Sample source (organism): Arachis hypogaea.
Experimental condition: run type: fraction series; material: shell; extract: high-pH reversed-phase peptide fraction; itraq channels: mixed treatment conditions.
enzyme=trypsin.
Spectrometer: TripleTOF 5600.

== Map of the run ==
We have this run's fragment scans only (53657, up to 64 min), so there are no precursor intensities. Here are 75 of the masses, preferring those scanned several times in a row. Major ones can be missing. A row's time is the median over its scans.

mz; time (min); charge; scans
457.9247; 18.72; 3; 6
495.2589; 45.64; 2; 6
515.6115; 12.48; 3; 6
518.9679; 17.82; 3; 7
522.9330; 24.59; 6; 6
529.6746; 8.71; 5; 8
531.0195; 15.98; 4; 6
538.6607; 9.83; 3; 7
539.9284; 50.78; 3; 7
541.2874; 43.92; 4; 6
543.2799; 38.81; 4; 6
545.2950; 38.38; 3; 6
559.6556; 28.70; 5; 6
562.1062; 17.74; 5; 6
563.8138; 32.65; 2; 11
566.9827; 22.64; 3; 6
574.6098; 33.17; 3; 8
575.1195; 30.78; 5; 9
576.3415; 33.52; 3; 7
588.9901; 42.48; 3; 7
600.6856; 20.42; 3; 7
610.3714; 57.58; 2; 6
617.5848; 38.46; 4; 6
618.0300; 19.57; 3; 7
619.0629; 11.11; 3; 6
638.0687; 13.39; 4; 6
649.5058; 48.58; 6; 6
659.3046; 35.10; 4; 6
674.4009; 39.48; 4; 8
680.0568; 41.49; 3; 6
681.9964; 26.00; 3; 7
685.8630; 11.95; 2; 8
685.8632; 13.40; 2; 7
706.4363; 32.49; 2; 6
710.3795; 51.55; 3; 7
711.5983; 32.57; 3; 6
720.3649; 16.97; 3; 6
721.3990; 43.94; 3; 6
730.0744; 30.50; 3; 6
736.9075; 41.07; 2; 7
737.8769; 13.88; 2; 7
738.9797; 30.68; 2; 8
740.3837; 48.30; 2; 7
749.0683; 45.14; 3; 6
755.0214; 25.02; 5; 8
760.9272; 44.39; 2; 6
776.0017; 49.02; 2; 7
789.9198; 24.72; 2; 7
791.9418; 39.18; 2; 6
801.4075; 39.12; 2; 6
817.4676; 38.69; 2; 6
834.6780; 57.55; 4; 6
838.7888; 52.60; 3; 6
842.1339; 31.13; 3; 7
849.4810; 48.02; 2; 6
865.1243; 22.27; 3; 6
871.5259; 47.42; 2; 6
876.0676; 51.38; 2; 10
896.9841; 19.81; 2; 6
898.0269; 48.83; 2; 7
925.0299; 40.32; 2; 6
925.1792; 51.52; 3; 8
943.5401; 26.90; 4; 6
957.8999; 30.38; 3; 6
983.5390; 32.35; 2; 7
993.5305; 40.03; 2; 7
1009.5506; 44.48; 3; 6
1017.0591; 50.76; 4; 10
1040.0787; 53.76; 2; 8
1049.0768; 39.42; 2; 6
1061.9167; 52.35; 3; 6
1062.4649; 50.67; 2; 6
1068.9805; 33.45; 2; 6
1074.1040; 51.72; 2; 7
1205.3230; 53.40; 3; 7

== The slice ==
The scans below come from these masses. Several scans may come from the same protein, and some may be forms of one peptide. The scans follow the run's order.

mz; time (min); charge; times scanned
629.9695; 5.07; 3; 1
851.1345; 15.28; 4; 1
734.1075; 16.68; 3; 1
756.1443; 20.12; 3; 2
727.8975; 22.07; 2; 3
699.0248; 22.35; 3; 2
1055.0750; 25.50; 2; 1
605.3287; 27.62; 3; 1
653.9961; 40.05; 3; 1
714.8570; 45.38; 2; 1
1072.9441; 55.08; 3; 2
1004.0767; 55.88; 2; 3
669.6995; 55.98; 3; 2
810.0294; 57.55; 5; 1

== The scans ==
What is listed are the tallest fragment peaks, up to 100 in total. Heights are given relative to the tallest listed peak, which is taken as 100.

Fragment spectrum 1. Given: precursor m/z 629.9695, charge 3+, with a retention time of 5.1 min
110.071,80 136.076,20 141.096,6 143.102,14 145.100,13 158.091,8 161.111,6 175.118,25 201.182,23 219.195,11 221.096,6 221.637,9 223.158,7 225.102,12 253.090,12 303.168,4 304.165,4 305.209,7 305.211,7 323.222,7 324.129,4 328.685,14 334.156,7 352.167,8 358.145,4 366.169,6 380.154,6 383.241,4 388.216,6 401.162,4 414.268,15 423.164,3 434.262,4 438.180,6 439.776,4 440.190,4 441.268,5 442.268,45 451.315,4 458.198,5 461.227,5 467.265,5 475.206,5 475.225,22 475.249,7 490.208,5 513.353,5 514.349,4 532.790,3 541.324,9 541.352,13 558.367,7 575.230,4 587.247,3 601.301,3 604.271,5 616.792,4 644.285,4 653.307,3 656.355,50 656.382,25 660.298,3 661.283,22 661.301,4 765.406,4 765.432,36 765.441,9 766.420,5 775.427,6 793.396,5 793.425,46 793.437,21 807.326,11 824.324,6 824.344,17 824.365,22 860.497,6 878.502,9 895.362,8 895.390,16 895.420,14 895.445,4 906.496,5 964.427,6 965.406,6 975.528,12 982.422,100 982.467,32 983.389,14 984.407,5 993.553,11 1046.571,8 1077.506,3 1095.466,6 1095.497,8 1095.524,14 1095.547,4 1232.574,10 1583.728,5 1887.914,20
Likeliest peptide: (+304.21)-HVDHISAYGEGNER, 99%
Identified fragments:
110.071: imm. H
136.076: imm. Y
158.091: y1-NH3
175.118: y1
221.637: b1²⁺
304.165: y2
305.211: cleaved tag
328.685: b3²⁺
388.216: b4-H2O²⁺
442.268: b1
458.198: y4-NH3
475.225: y4
513.353: a2
532.790: b7²⁺
587.247: y5-NH3
604.271: y5
616.792: y11²⁺
656.355: b3
661.283: y6
765.432: a4
775.427: b4-H2O
793.425: b4
807.326: y7-NH3
824.344: y7
895.390: y8
906.496: b5
964.427: y9-H2O
965.406: y9-NH3
975.528: b6-H2O
982.422: y9
993.553: b6
1046.571: b7-H2O
1077.506: y10-H2O
1095.497: y10
1232.574: y11
1887.914: parent

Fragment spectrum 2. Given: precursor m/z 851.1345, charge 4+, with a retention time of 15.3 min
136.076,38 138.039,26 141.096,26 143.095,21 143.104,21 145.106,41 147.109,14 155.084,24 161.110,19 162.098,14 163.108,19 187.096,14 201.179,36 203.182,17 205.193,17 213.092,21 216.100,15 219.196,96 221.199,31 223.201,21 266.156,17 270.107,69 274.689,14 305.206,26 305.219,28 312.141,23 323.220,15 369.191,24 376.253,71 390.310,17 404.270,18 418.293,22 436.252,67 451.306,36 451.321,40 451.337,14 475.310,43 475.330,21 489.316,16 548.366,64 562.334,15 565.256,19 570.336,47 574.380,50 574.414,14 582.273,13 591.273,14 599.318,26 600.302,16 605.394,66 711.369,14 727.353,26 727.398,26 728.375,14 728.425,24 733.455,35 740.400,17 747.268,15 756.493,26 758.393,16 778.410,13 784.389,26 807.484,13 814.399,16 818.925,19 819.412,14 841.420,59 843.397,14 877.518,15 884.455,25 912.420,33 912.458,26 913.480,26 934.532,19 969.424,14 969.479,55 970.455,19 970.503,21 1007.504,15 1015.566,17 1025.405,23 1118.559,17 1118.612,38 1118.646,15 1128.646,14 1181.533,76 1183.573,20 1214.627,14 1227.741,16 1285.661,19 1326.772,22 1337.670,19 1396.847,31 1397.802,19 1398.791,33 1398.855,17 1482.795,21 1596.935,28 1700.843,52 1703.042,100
Likeliest peptide: (+304.21)-MHSYHLDGYAFFVVGMDYGEWTNNSR with an M+1 precursor, 45%; else (+304.21)-MHSYHLDGYAFFVVGMDYGEWTN(+0.98)NSR, 5%
Identified fragments for the leading candidate:
136.076: imm. Y
436.252: b1
591.273: y5

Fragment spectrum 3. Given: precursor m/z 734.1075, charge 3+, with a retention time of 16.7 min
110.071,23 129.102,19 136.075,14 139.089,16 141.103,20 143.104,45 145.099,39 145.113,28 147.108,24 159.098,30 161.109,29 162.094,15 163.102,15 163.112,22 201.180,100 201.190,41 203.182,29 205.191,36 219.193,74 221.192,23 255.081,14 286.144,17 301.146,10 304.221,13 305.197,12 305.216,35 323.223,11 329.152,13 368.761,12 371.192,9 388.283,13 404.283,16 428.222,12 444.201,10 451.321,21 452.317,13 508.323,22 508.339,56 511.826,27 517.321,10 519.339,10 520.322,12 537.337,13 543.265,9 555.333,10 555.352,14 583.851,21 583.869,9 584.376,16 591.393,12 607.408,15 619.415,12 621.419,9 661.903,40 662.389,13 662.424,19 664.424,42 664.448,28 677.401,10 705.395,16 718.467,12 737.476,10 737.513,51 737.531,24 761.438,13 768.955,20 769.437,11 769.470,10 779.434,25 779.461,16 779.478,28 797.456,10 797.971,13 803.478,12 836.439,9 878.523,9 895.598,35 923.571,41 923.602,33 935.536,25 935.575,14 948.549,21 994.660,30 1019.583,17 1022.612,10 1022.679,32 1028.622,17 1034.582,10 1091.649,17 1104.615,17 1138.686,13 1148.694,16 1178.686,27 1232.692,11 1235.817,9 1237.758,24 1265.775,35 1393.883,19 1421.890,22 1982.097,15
Likeliest peptide: (+304.21)-K(+304.21)WVSGVGVDGVGK(+304.21), 99%
Identified fragments:
371.192: internal VGVD
451.321: y1
508.339: y2
511.826: b3²⁺
555.352: b4²⁺
583.869: b5²⁺
607.408: y3
661.903: b7²⁺
664.424: y4
737.513: b1
761.438: y5-H2O
768.955: b9²⁺
779.461: y5
797.456: b10²⁺
878.523: y6
895.598: a2
923.602: b2
935.536: y7
994.660: a3
1022.679: b3
1091.649: y9
1148.694: b5-H2O
1178.686: y10
1265.775: b6
1393.883: a8
1421.890: b8

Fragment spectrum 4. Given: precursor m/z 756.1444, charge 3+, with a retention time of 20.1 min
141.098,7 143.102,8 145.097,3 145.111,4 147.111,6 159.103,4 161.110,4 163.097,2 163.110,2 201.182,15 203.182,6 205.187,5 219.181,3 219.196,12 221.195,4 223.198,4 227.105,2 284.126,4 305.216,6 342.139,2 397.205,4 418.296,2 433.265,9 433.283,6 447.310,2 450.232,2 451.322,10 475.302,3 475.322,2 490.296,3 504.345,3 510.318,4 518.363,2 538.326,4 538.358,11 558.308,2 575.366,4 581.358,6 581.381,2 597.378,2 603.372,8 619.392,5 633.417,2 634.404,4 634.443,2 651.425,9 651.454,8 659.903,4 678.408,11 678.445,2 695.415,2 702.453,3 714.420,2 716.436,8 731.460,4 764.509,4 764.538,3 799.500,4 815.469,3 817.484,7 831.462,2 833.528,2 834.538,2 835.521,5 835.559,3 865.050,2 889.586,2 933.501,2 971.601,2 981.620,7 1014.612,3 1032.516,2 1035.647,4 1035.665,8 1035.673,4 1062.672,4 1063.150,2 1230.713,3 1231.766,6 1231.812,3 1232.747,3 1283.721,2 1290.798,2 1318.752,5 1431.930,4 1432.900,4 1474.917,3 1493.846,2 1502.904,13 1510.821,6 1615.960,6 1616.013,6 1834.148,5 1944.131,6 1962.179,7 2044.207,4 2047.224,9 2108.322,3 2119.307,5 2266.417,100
Likeliest peptide: (+304.21)-QGLK(+304.21)PGELAIISK(+304.21), 99%
Identified fragments:
284.126: internal PGE
433.265: b1
451.322: y1
490.296: b2
538.358: y2
603.372: b3
633.417: y3-H2O
634.404: y3-NH3
651.425: y3
659.903: b7²⁺
716.436: b8²⁺
764.509: y4
799.500: b10-H2O²⁺
835.559: y5
865.050: b11²⁺
1035.673: b4
1231.766: y9
1474.917: a9
1502.904: b9
1616.013: b10
1834.148: y12
2266.417: parent

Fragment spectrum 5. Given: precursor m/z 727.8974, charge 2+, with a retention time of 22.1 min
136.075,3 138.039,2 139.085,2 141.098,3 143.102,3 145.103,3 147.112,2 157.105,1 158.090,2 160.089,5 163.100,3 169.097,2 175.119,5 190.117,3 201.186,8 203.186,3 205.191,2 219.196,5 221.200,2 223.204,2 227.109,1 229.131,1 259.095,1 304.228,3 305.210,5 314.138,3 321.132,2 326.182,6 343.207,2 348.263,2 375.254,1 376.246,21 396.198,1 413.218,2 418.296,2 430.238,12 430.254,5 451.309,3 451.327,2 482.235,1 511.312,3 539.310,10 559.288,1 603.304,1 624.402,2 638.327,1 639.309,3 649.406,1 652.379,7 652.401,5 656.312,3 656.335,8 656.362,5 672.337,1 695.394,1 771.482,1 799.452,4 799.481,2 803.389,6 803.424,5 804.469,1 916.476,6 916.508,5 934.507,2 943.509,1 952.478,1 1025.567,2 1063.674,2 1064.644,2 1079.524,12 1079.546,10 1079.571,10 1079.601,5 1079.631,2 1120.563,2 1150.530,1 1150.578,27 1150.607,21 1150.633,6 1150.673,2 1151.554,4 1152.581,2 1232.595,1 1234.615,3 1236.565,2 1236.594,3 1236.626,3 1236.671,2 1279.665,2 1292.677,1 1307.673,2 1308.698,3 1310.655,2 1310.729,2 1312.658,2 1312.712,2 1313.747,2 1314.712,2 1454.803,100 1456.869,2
Likeliest peptide: (+304.21)-AYLFPESPAR, 99%
Identified fragments:
136.075: imm. Y
158.090: y1-NH3
175.119: y1
229.131: y2-NH3
305.210: cleaved tag
326.182: y3-NH3
343.207: y3
376.246: b1
413.218: y4-NH3
430.238: y4
511.312: a2
539.310: b2
559.288: y5
624.402: a3
638.327: y6-H2O
639.309: y6-NH3
652.401: b3
656.335: y6
799.452: b4
803.389: y7
916.476: y8
1025.567: b6
1079.546: y9

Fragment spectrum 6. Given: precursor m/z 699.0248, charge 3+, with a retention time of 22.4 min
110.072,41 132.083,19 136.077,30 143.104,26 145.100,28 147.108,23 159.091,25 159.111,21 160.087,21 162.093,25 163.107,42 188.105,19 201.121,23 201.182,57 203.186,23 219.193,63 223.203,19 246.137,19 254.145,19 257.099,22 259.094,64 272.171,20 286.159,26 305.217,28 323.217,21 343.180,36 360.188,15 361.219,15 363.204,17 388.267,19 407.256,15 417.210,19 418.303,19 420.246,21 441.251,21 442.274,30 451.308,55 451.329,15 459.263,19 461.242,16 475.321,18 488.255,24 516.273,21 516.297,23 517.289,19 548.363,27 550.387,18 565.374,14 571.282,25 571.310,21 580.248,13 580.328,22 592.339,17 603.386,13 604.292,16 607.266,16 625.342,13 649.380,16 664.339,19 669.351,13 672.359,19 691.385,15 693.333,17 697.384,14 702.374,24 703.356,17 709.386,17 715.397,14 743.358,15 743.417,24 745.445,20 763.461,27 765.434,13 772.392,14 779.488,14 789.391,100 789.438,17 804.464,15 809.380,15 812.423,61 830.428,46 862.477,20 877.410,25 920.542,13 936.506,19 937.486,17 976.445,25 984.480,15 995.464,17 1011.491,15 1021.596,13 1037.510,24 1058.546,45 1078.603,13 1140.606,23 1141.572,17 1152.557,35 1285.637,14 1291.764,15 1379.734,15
Likeliest peptide: (+304.21)-HETASIDTFSWGVANR, 99%
Identified fragments:
110.072: imm. H
159.091: imm. W
286.159: b2²⁺
343.180: y6-NH3²⁺
363.204: b4-H2O²⁺
442.274: b1
459.263: y4
516.297: y5
571.310: b2
672.359: b3
693.333: parent-NH3³⁺
702.374: y6
703.356: y13-H2O²⁺
789.391: y7
812.423: b5-H2O
830.428: b5
1037.510: y9
1058.546: b7
1141.572: b8-H2O
1152.557: y10

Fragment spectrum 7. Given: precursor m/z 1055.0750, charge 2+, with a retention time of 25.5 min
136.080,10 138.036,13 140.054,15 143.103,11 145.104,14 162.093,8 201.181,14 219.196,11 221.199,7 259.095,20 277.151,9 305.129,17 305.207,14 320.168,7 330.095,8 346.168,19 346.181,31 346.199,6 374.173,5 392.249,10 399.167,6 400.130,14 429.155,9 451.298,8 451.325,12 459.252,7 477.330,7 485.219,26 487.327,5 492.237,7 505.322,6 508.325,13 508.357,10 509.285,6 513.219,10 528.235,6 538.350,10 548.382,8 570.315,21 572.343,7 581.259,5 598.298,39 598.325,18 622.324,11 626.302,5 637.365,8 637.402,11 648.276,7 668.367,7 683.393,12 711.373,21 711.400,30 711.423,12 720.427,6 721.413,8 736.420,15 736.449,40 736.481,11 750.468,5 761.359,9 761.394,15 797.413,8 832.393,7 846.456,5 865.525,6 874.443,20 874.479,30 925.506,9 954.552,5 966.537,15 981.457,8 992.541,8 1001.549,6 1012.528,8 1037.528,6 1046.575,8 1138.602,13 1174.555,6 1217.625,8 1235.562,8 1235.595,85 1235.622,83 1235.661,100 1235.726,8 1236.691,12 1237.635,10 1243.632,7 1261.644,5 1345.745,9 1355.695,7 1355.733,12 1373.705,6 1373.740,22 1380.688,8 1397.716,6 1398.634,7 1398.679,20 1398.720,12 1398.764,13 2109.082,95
Likeliest peptide: (+304.21)-SLYEQSFTIPTSK(+304.21), 90%
Identified fragments:
392.249: b1
451.325: y1
477.330: a2
487.327: b2-H2O
505.322: b2
538.350: y2
721.413: y10²⁺
736.449: y4
925.506: b5
1012.528: b6
1046.575: parent-NH3²⁺
1243.632: b8-NH3
1345.745: a9
1355.733: b9-H2O
1373.740: b9

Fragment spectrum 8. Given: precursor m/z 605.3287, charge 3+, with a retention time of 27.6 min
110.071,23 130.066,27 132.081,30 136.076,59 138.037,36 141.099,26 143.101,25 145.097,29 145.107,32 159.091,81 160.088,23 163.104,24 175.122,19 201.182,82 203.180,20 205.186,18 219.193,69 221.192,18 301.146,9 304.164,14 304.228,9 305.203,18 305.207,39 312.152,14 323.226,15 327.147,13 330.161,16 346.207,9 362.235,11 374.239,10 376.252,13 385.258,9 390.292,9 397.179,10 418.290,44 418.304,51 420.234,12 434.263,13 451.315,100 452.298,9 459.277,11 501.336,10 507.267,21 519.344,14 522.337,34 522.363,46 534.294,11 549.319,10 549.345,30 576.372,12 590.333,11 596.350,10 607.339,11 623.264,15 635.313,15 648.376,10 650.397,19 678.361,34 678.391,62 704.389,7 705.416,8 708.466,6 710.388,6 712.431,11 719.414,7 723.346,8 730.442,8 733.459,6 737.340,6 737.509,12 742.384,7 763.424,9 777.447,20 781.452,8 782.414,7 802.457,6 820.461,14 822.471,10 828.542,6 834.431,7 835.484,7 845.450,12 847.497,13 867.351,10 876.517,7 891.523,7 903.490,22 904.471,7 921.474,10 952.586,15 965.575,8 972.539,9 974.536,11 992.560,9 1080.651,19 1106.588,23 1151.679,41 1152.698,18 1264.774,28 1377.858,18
Likeliest peptide: (+304.21)-LMEVGSANWAK(+304.21), 99%
Identified fragments:
159.091: imm. W
346.207: y3-NH3²⁺
418.304: b1
451.315: y1
522.363: y2
549.345: b2
650.397: a3
678.391: b3
777.447: b4
822.471: y4
903.490: b6-H2O
974.536: b7-H2O
992.560: b7
1106.588: b8

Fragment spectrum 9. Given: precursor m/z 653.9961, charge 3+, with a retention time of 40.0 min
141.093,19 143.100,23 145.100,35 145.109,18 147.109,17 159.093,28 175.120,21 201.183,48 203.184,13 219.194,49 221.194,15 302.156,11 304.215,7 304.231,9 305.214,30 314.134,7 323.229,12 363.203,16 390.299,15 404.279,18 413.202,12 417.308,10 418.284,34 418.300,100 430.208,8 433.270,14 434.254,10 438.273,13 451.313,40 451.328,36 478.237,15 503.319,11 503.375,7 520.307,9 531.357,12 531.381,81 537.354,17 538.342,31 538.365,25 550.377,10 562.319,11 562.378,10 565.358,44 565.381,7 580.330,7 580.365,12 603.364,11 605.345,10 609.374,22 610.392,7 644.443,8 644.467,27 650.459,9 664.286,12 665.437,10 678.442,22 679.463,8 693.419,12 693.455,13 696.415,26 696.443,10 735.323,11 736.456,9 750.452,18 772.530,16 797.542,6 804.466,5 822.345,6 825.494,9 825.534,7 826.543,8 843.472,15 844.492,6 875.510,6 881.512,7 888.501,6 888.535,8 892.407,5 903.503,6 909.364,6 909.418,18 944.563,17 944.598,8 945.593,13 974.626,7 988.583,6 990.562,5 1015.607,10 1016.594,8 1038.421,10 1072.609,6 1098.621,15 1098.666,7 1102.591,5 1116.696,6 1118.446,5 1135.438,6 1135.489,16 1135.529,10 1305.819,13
Likeliest peptide: (+304.21)-LFLFPESSAADDTSR, 99%
Identified fragments:
175.120: y1
305.214: cleaved tag
363.203: y3
390.299: a1
418.300: b1
565.358: b2
650.459: a3
664.286: y6
678.442: b3
735.323: y7
822.345: y8
1038.421: y10
1118.446: y11-NH3
1135.489: y11

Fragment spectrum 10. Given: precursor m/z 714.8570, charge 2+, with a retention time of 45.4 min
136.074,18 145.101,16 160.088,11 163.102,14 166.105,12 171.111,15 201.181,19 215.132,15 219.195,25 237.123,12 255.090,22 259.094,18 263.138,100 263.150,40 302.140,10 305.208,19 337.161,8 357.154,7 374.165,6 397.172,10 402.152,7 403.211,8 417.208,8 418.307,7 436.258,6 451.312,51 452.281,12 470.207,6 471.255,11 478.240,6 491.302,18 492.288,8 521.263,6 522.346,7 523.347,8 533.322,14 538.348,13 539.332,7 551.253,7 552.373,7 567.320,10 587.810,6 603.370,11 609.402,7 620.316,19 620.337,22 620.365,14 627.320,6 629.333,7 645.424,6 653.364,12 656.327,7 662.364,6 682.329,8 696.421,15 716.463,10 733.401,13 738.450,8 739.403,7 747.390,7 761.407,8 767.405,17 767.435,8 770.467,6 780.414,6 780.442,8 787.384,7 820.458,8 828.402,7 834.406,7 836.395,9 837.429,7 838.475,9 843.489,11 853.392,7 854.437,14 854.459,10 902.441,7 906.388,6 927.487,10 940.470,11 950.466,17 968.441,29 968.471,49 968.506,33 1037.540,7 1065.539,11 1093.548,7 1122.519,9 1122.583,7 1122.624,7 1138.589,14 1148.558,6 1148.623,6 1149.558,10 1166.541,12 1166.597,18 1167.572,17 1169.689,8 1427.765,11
Likeliest peptide: (+304.21)-WEFSNPTPF, 99%
Identified fragments:
263.138: y2
620.337: b2
739.403: a3
767.405: b3
854.437: b4
950.466: b5-H2O
968.471: b5
1037.540: a6
1065.539: b6
1138.589: a7
1148.558: b7-H2O
1149.558: b7-NH3
1166.597: b7

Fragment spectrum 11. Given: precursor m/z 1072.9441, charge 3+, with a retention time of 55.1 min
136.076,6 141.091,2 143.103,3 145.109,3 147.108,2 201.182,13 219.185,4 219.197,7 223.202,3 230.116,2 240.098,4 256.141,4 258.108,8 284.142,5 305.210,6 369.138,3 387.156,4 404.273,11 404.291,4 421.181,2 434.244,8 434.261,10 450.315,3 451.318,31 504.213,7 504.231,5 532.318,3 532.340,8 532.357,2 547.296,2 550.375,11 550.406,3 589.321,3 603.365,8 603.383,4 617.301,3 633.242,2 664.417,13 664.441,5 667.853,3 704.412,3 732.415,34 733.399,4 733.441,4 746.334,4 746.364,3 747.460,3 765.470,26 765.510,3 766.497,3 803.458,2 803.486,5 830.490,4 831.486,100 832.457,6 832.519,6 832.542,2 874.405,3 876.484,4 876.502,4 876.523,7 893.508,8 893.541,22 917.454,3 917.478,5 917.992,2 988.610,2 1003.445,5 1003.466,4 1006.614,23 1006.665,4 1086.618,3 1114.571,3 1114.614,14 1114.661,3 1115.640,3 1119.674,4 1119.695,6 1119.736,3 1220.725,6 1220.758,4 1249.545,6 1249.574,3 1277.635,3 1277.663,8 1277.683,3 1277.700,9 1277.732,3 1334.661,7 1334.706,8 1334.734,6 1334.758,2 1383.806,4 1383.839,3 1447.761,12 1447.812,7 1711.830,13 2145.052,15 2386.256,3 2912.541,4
Likeliest peptide: (+304.21)-VQAEVPWYGIEQEYTLLQTNVK(+304.21), 99%
Identified fragments:
136.076: imm. Y
240.098: internal EQ-H2O
258.108: internal EQ
284.142: internal PW
305.210: cleaved tag
404.273: b1
451.318: y1
532.340: b2
603.383: b3
664.441: y3
732.415: b4
747.460: y4-H2O
765.470: y4
803.486: a5
831.486: b5
876.484: y12-H2O²⁺
876.502: y5-NH3
893.541: y5
988.610: y6-H2O
1006.614: y6
1086.618: a7
1114.614: b7
1119.695: y7
1220.758: y8
1277.683: b8
1334.706: b9
1383.806: y9
1447.812: b10
2386.256: y17

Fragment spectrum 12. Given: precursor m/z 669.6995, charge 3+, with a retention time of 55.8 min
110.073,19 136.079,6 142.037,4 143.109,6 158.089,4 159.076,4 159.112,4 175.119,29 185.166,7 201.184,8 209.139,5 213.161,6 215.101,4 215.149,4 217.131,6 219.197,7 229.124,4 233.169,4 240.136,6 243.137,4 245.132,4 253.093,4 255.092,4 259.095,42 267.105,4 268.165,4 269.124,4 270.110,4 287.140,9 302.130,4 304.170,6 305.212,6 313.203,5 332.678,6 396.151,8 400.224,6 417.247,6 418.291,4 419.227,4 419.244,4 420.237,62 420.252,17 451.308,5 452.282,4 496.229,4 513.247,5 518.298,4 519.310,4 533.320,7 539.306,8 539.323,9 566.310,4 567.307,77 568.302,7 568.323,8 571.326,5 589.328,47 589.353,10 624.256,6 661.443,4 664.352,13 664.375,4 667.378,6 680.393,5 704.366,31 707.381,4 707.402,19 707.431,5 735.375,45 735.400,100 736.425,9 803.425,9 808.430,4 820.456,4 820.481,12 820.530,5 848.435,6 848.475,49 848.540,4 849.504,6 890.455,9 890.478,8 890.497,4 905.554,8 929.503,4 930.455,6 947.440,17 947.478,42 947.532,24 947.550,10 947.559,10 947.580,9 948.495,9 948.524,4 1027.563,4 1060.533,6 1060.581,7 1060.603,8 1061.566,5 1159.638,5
Likeliest peptide: (+304.21)-DFPAIVIGSVDATLER, 99%
Identified fragments:
175.119: y1
185.166: internal IV-CO
213.161: internal IV
215.101: internal VD
287.140: y2-NH3
305.212: cleaved tag
400.224: y3-NH3
417.247: y3
420.237: b1
518.298: y4
539.306: a2
567.307: b2
571.326: y5-H2O
589.328: y5
664.352: b3
704.366: y6
707.402: a4
735.400: b4
803.425: y7
820.481: a5
848.475: b5
890.455: y8
930.455: y9-NH3
947.478: y9
947.550: b6
1060.581: y10
1159.638: y11

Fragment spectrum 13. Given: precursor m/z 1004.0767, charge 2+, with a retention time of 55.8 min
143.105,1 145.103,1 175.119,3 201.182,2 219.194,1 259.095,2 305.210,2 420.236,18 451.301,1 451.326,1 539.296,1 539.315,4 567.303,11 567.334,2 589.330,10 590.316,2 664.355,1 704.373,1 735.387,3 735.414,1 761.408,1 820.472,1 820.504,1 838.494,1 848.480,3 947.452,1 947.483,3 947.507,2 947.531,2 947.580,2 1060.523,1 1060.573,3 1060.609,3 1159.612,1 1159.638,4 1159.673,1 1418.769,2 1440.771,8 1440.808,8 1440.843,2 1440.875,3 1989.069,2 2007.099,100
Same neutral mass as scan 12, at another charge and at about the same time. Shared peaks include that scan's b3, b4, b5, y1, y5, y9, y10 and y11.
Likeliest peptide: (+304.21)-DFPAIVIGSVDATLER, 99%
Identified fragments:
175.119: y1
305.210: cleaved tag
420.236: b1
539.315: a2
567.303: b2
589.330: y5
664.355: b3
735.387: b4
848.480: b5
947.483: y9
1060.573: y10
1159.638: y11
1418.769: b11
1440.808: y14
2007.099: parent

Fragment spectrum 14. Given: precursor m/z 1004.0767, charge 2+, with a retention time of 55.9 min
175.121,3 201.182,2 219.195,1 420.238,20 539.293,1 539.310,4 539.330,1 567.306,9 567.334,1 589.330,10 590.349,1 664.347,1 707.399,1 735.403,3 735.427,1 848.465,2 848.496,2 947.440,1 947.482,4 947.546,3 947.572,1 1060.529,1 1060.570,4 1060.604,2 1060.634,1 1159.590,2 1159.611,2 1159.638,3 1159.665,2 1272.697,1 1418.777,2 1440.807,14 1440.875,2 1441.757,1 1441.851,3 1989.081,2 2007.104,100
Same precursor as scan 13 and at about the same time. The peaks in common include scan 13's b5, b11, y1, y5, y9, y10, y11 and y14.
Likeliest peptide: (+304.21)-DFPAIVIGSVDATLER, 99%
Identified fragments:
175.121: y1
420.238: b1
539.310: a2
567.306: b2
589.330: y5
707.399: a4
735.403: b4
848.496: b5
947.482: y9
947.546: b6
1060.570: y10
1060.634: b7
1159.638: y11
1272.697: y12
1418.777: b11
1440.807: y14
2007.104: parent

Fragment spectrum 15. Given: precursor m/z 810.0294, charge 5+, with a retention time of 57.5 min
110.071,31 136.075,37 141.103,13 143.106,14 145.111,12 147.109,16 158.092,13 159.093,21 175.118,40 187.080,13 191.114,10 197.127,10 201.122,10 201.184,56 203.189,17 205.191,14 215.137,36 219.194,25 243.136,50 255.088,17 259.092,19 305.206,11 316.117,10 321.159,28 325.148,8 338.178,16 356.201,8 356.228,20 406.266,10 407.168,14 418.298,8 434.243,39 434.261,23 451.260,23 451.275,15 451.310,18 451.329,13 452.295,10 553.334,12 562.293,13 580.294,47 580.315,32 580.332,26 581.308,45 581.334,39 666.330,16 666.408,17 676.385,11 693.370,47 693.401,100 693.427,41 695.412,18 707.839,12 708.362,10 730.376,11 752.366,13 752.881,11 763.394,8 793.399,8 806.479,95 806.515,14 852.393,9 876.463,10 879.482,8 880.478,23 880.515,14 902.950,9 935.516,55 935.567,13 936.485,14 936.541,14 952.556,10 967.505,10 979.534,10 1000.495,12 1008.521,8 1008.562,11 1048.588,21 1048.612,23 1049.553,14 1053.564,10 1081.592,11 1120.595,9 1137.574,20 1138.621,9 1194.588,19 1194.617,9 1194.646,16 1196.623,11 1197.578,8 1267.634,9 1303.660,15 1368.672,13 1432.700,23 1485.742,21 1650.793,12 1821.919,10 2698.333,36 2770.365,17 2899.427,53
Likeliest peptide: (+304.21)-EFLWQEGHTAFATK(+304.21)EEADAEVLEILELYR, 99%
Identified fragments:
110.071: imm. H
136.075: imm. Y
158.092: y1-NH3
159.093: imm. W
175.118: y1
259.092: internal EE
321.159: y2-NH3
338.178: y2
406.266: a1
434.243: y3-NH3
434.261: b1
451.260: y3
553.334: a2
562.293: y4-H2O
580.315: y4
581.334: b2
666.330: b8²⁺
666.408: a3
676.385: b3-H2O
693.401: y5
708.362: b9-NH3²⁺
752.366: b10²⁺
806.479: y6
880.478: b4
902.950: b13-H2O²⁺
935.516: y7
1008.562: b5
1048.612: y8
1137.574: b6
1194.617: b7
1432.700: b9
1485.742: b10-H2O
1650.793: b11
2770.365: b19
2899.427: b20

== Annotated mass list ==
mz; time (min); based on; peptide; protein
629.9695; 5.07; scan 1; (+304.21)-HVDHISAYGEGNER; Glutamine synthetase (A0A445DJX1)
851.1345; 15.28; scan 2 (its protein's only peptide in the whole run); (+304.21)-MHSYHLDGYAFFVVGMDYGEWTNNSR with an M+1 precursor (only a guess); Monocopper oxidase-like protein (A0A445ASR0), if the peptide is right (rests on one peptide)
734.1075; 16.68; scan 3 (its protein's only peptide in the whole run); (+304.21)-K(+304.21)WVSGVGVDGVGK(+304.21); Ribulose bisphosphate carboxylase/oxygenase activase, chloroplastic (A0A444YCV9) (rests on one peptide)
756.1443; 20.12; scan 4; (+304.21)-QGLK(+304.21)PGELAIISK(+304.21); monodehydroascorbate reductase (NADH) (A0A445E7N6)
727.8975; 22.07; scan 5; (+304.21)-AYLFPESPAR; monodehydroascorbate reductase (NADH) (A0A445E7N6)
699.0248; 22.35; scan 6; (+304.21)-HETASIDTFSWGVANR; Glutamine synthetase (A0A445DJX1)
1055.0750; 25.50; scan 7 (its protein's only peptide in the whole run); (+304.21)-SLYEQSFTIPTSK(+304.21); Dipeptidyl peptidase (A0A445BSD1) (rests on one peptide)
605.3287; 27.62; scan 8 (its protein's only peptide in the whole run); (+304.21)-LMEVGSANWAK(+304.21); Rieske domain-containing protein (A0A444ZRL5) (rests on one peptide)
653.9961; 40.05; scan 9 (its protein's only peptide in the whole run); (+304.21)-LFLFPESSAADDTSR; PB1 domain-containing protein (A0A445E7Z6) (rests on one peptide)
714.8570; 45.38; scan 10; (+304.21)-WEFSNPTPF; proline--tRNA ligase (A0A444YJ19)
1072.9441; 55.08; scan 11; (+304.21)-VQAEVPWYGIEQEYTLLQTNVK(+304.21); Glutamine synthetase (A0A445DJX1)
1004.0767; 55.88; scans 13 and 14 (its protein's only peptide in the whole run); (+304.21)-DFPAIVIGSVDATLER; Beta-adaptin-like protein (A0A445E2J5) (rests on one peptide)
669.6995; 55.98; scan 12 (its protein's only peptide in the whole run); (+304.21)-DFPAIVIGSVDATLER; Beta-adaptin-like protein (A0A445E2J5) (rests on one peptide)
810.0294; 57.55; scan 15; (+304.21)-EFLWQEGHTAFATK(+304.21)EEADAEVLEILELYR; proline--tRNA ligase (A0A444YJ19)

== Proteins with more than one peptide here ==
- Scans 1, 6 and 11: 3 peptides of Glutamine synthetase (Ahy_A04g021317, A0A445DJX1). These scans cover residues 179-200, 337-350 and 356-371 of its 842 residues.
- Scans 4 and 5: 2 peptides of monodehydroascorbate reductase (NADH) (Ahy_A02g005596, A0A445E7N6). These scans cover residues 26-38 and 52-61 of its 433 residues.
- Scans 10 and 15: 2 peptides of proline--tRNA ligase (Ahy_B06g080798, A0A444YJ19). These scans cover residues 166-174 and 179-207 of its 530 residues.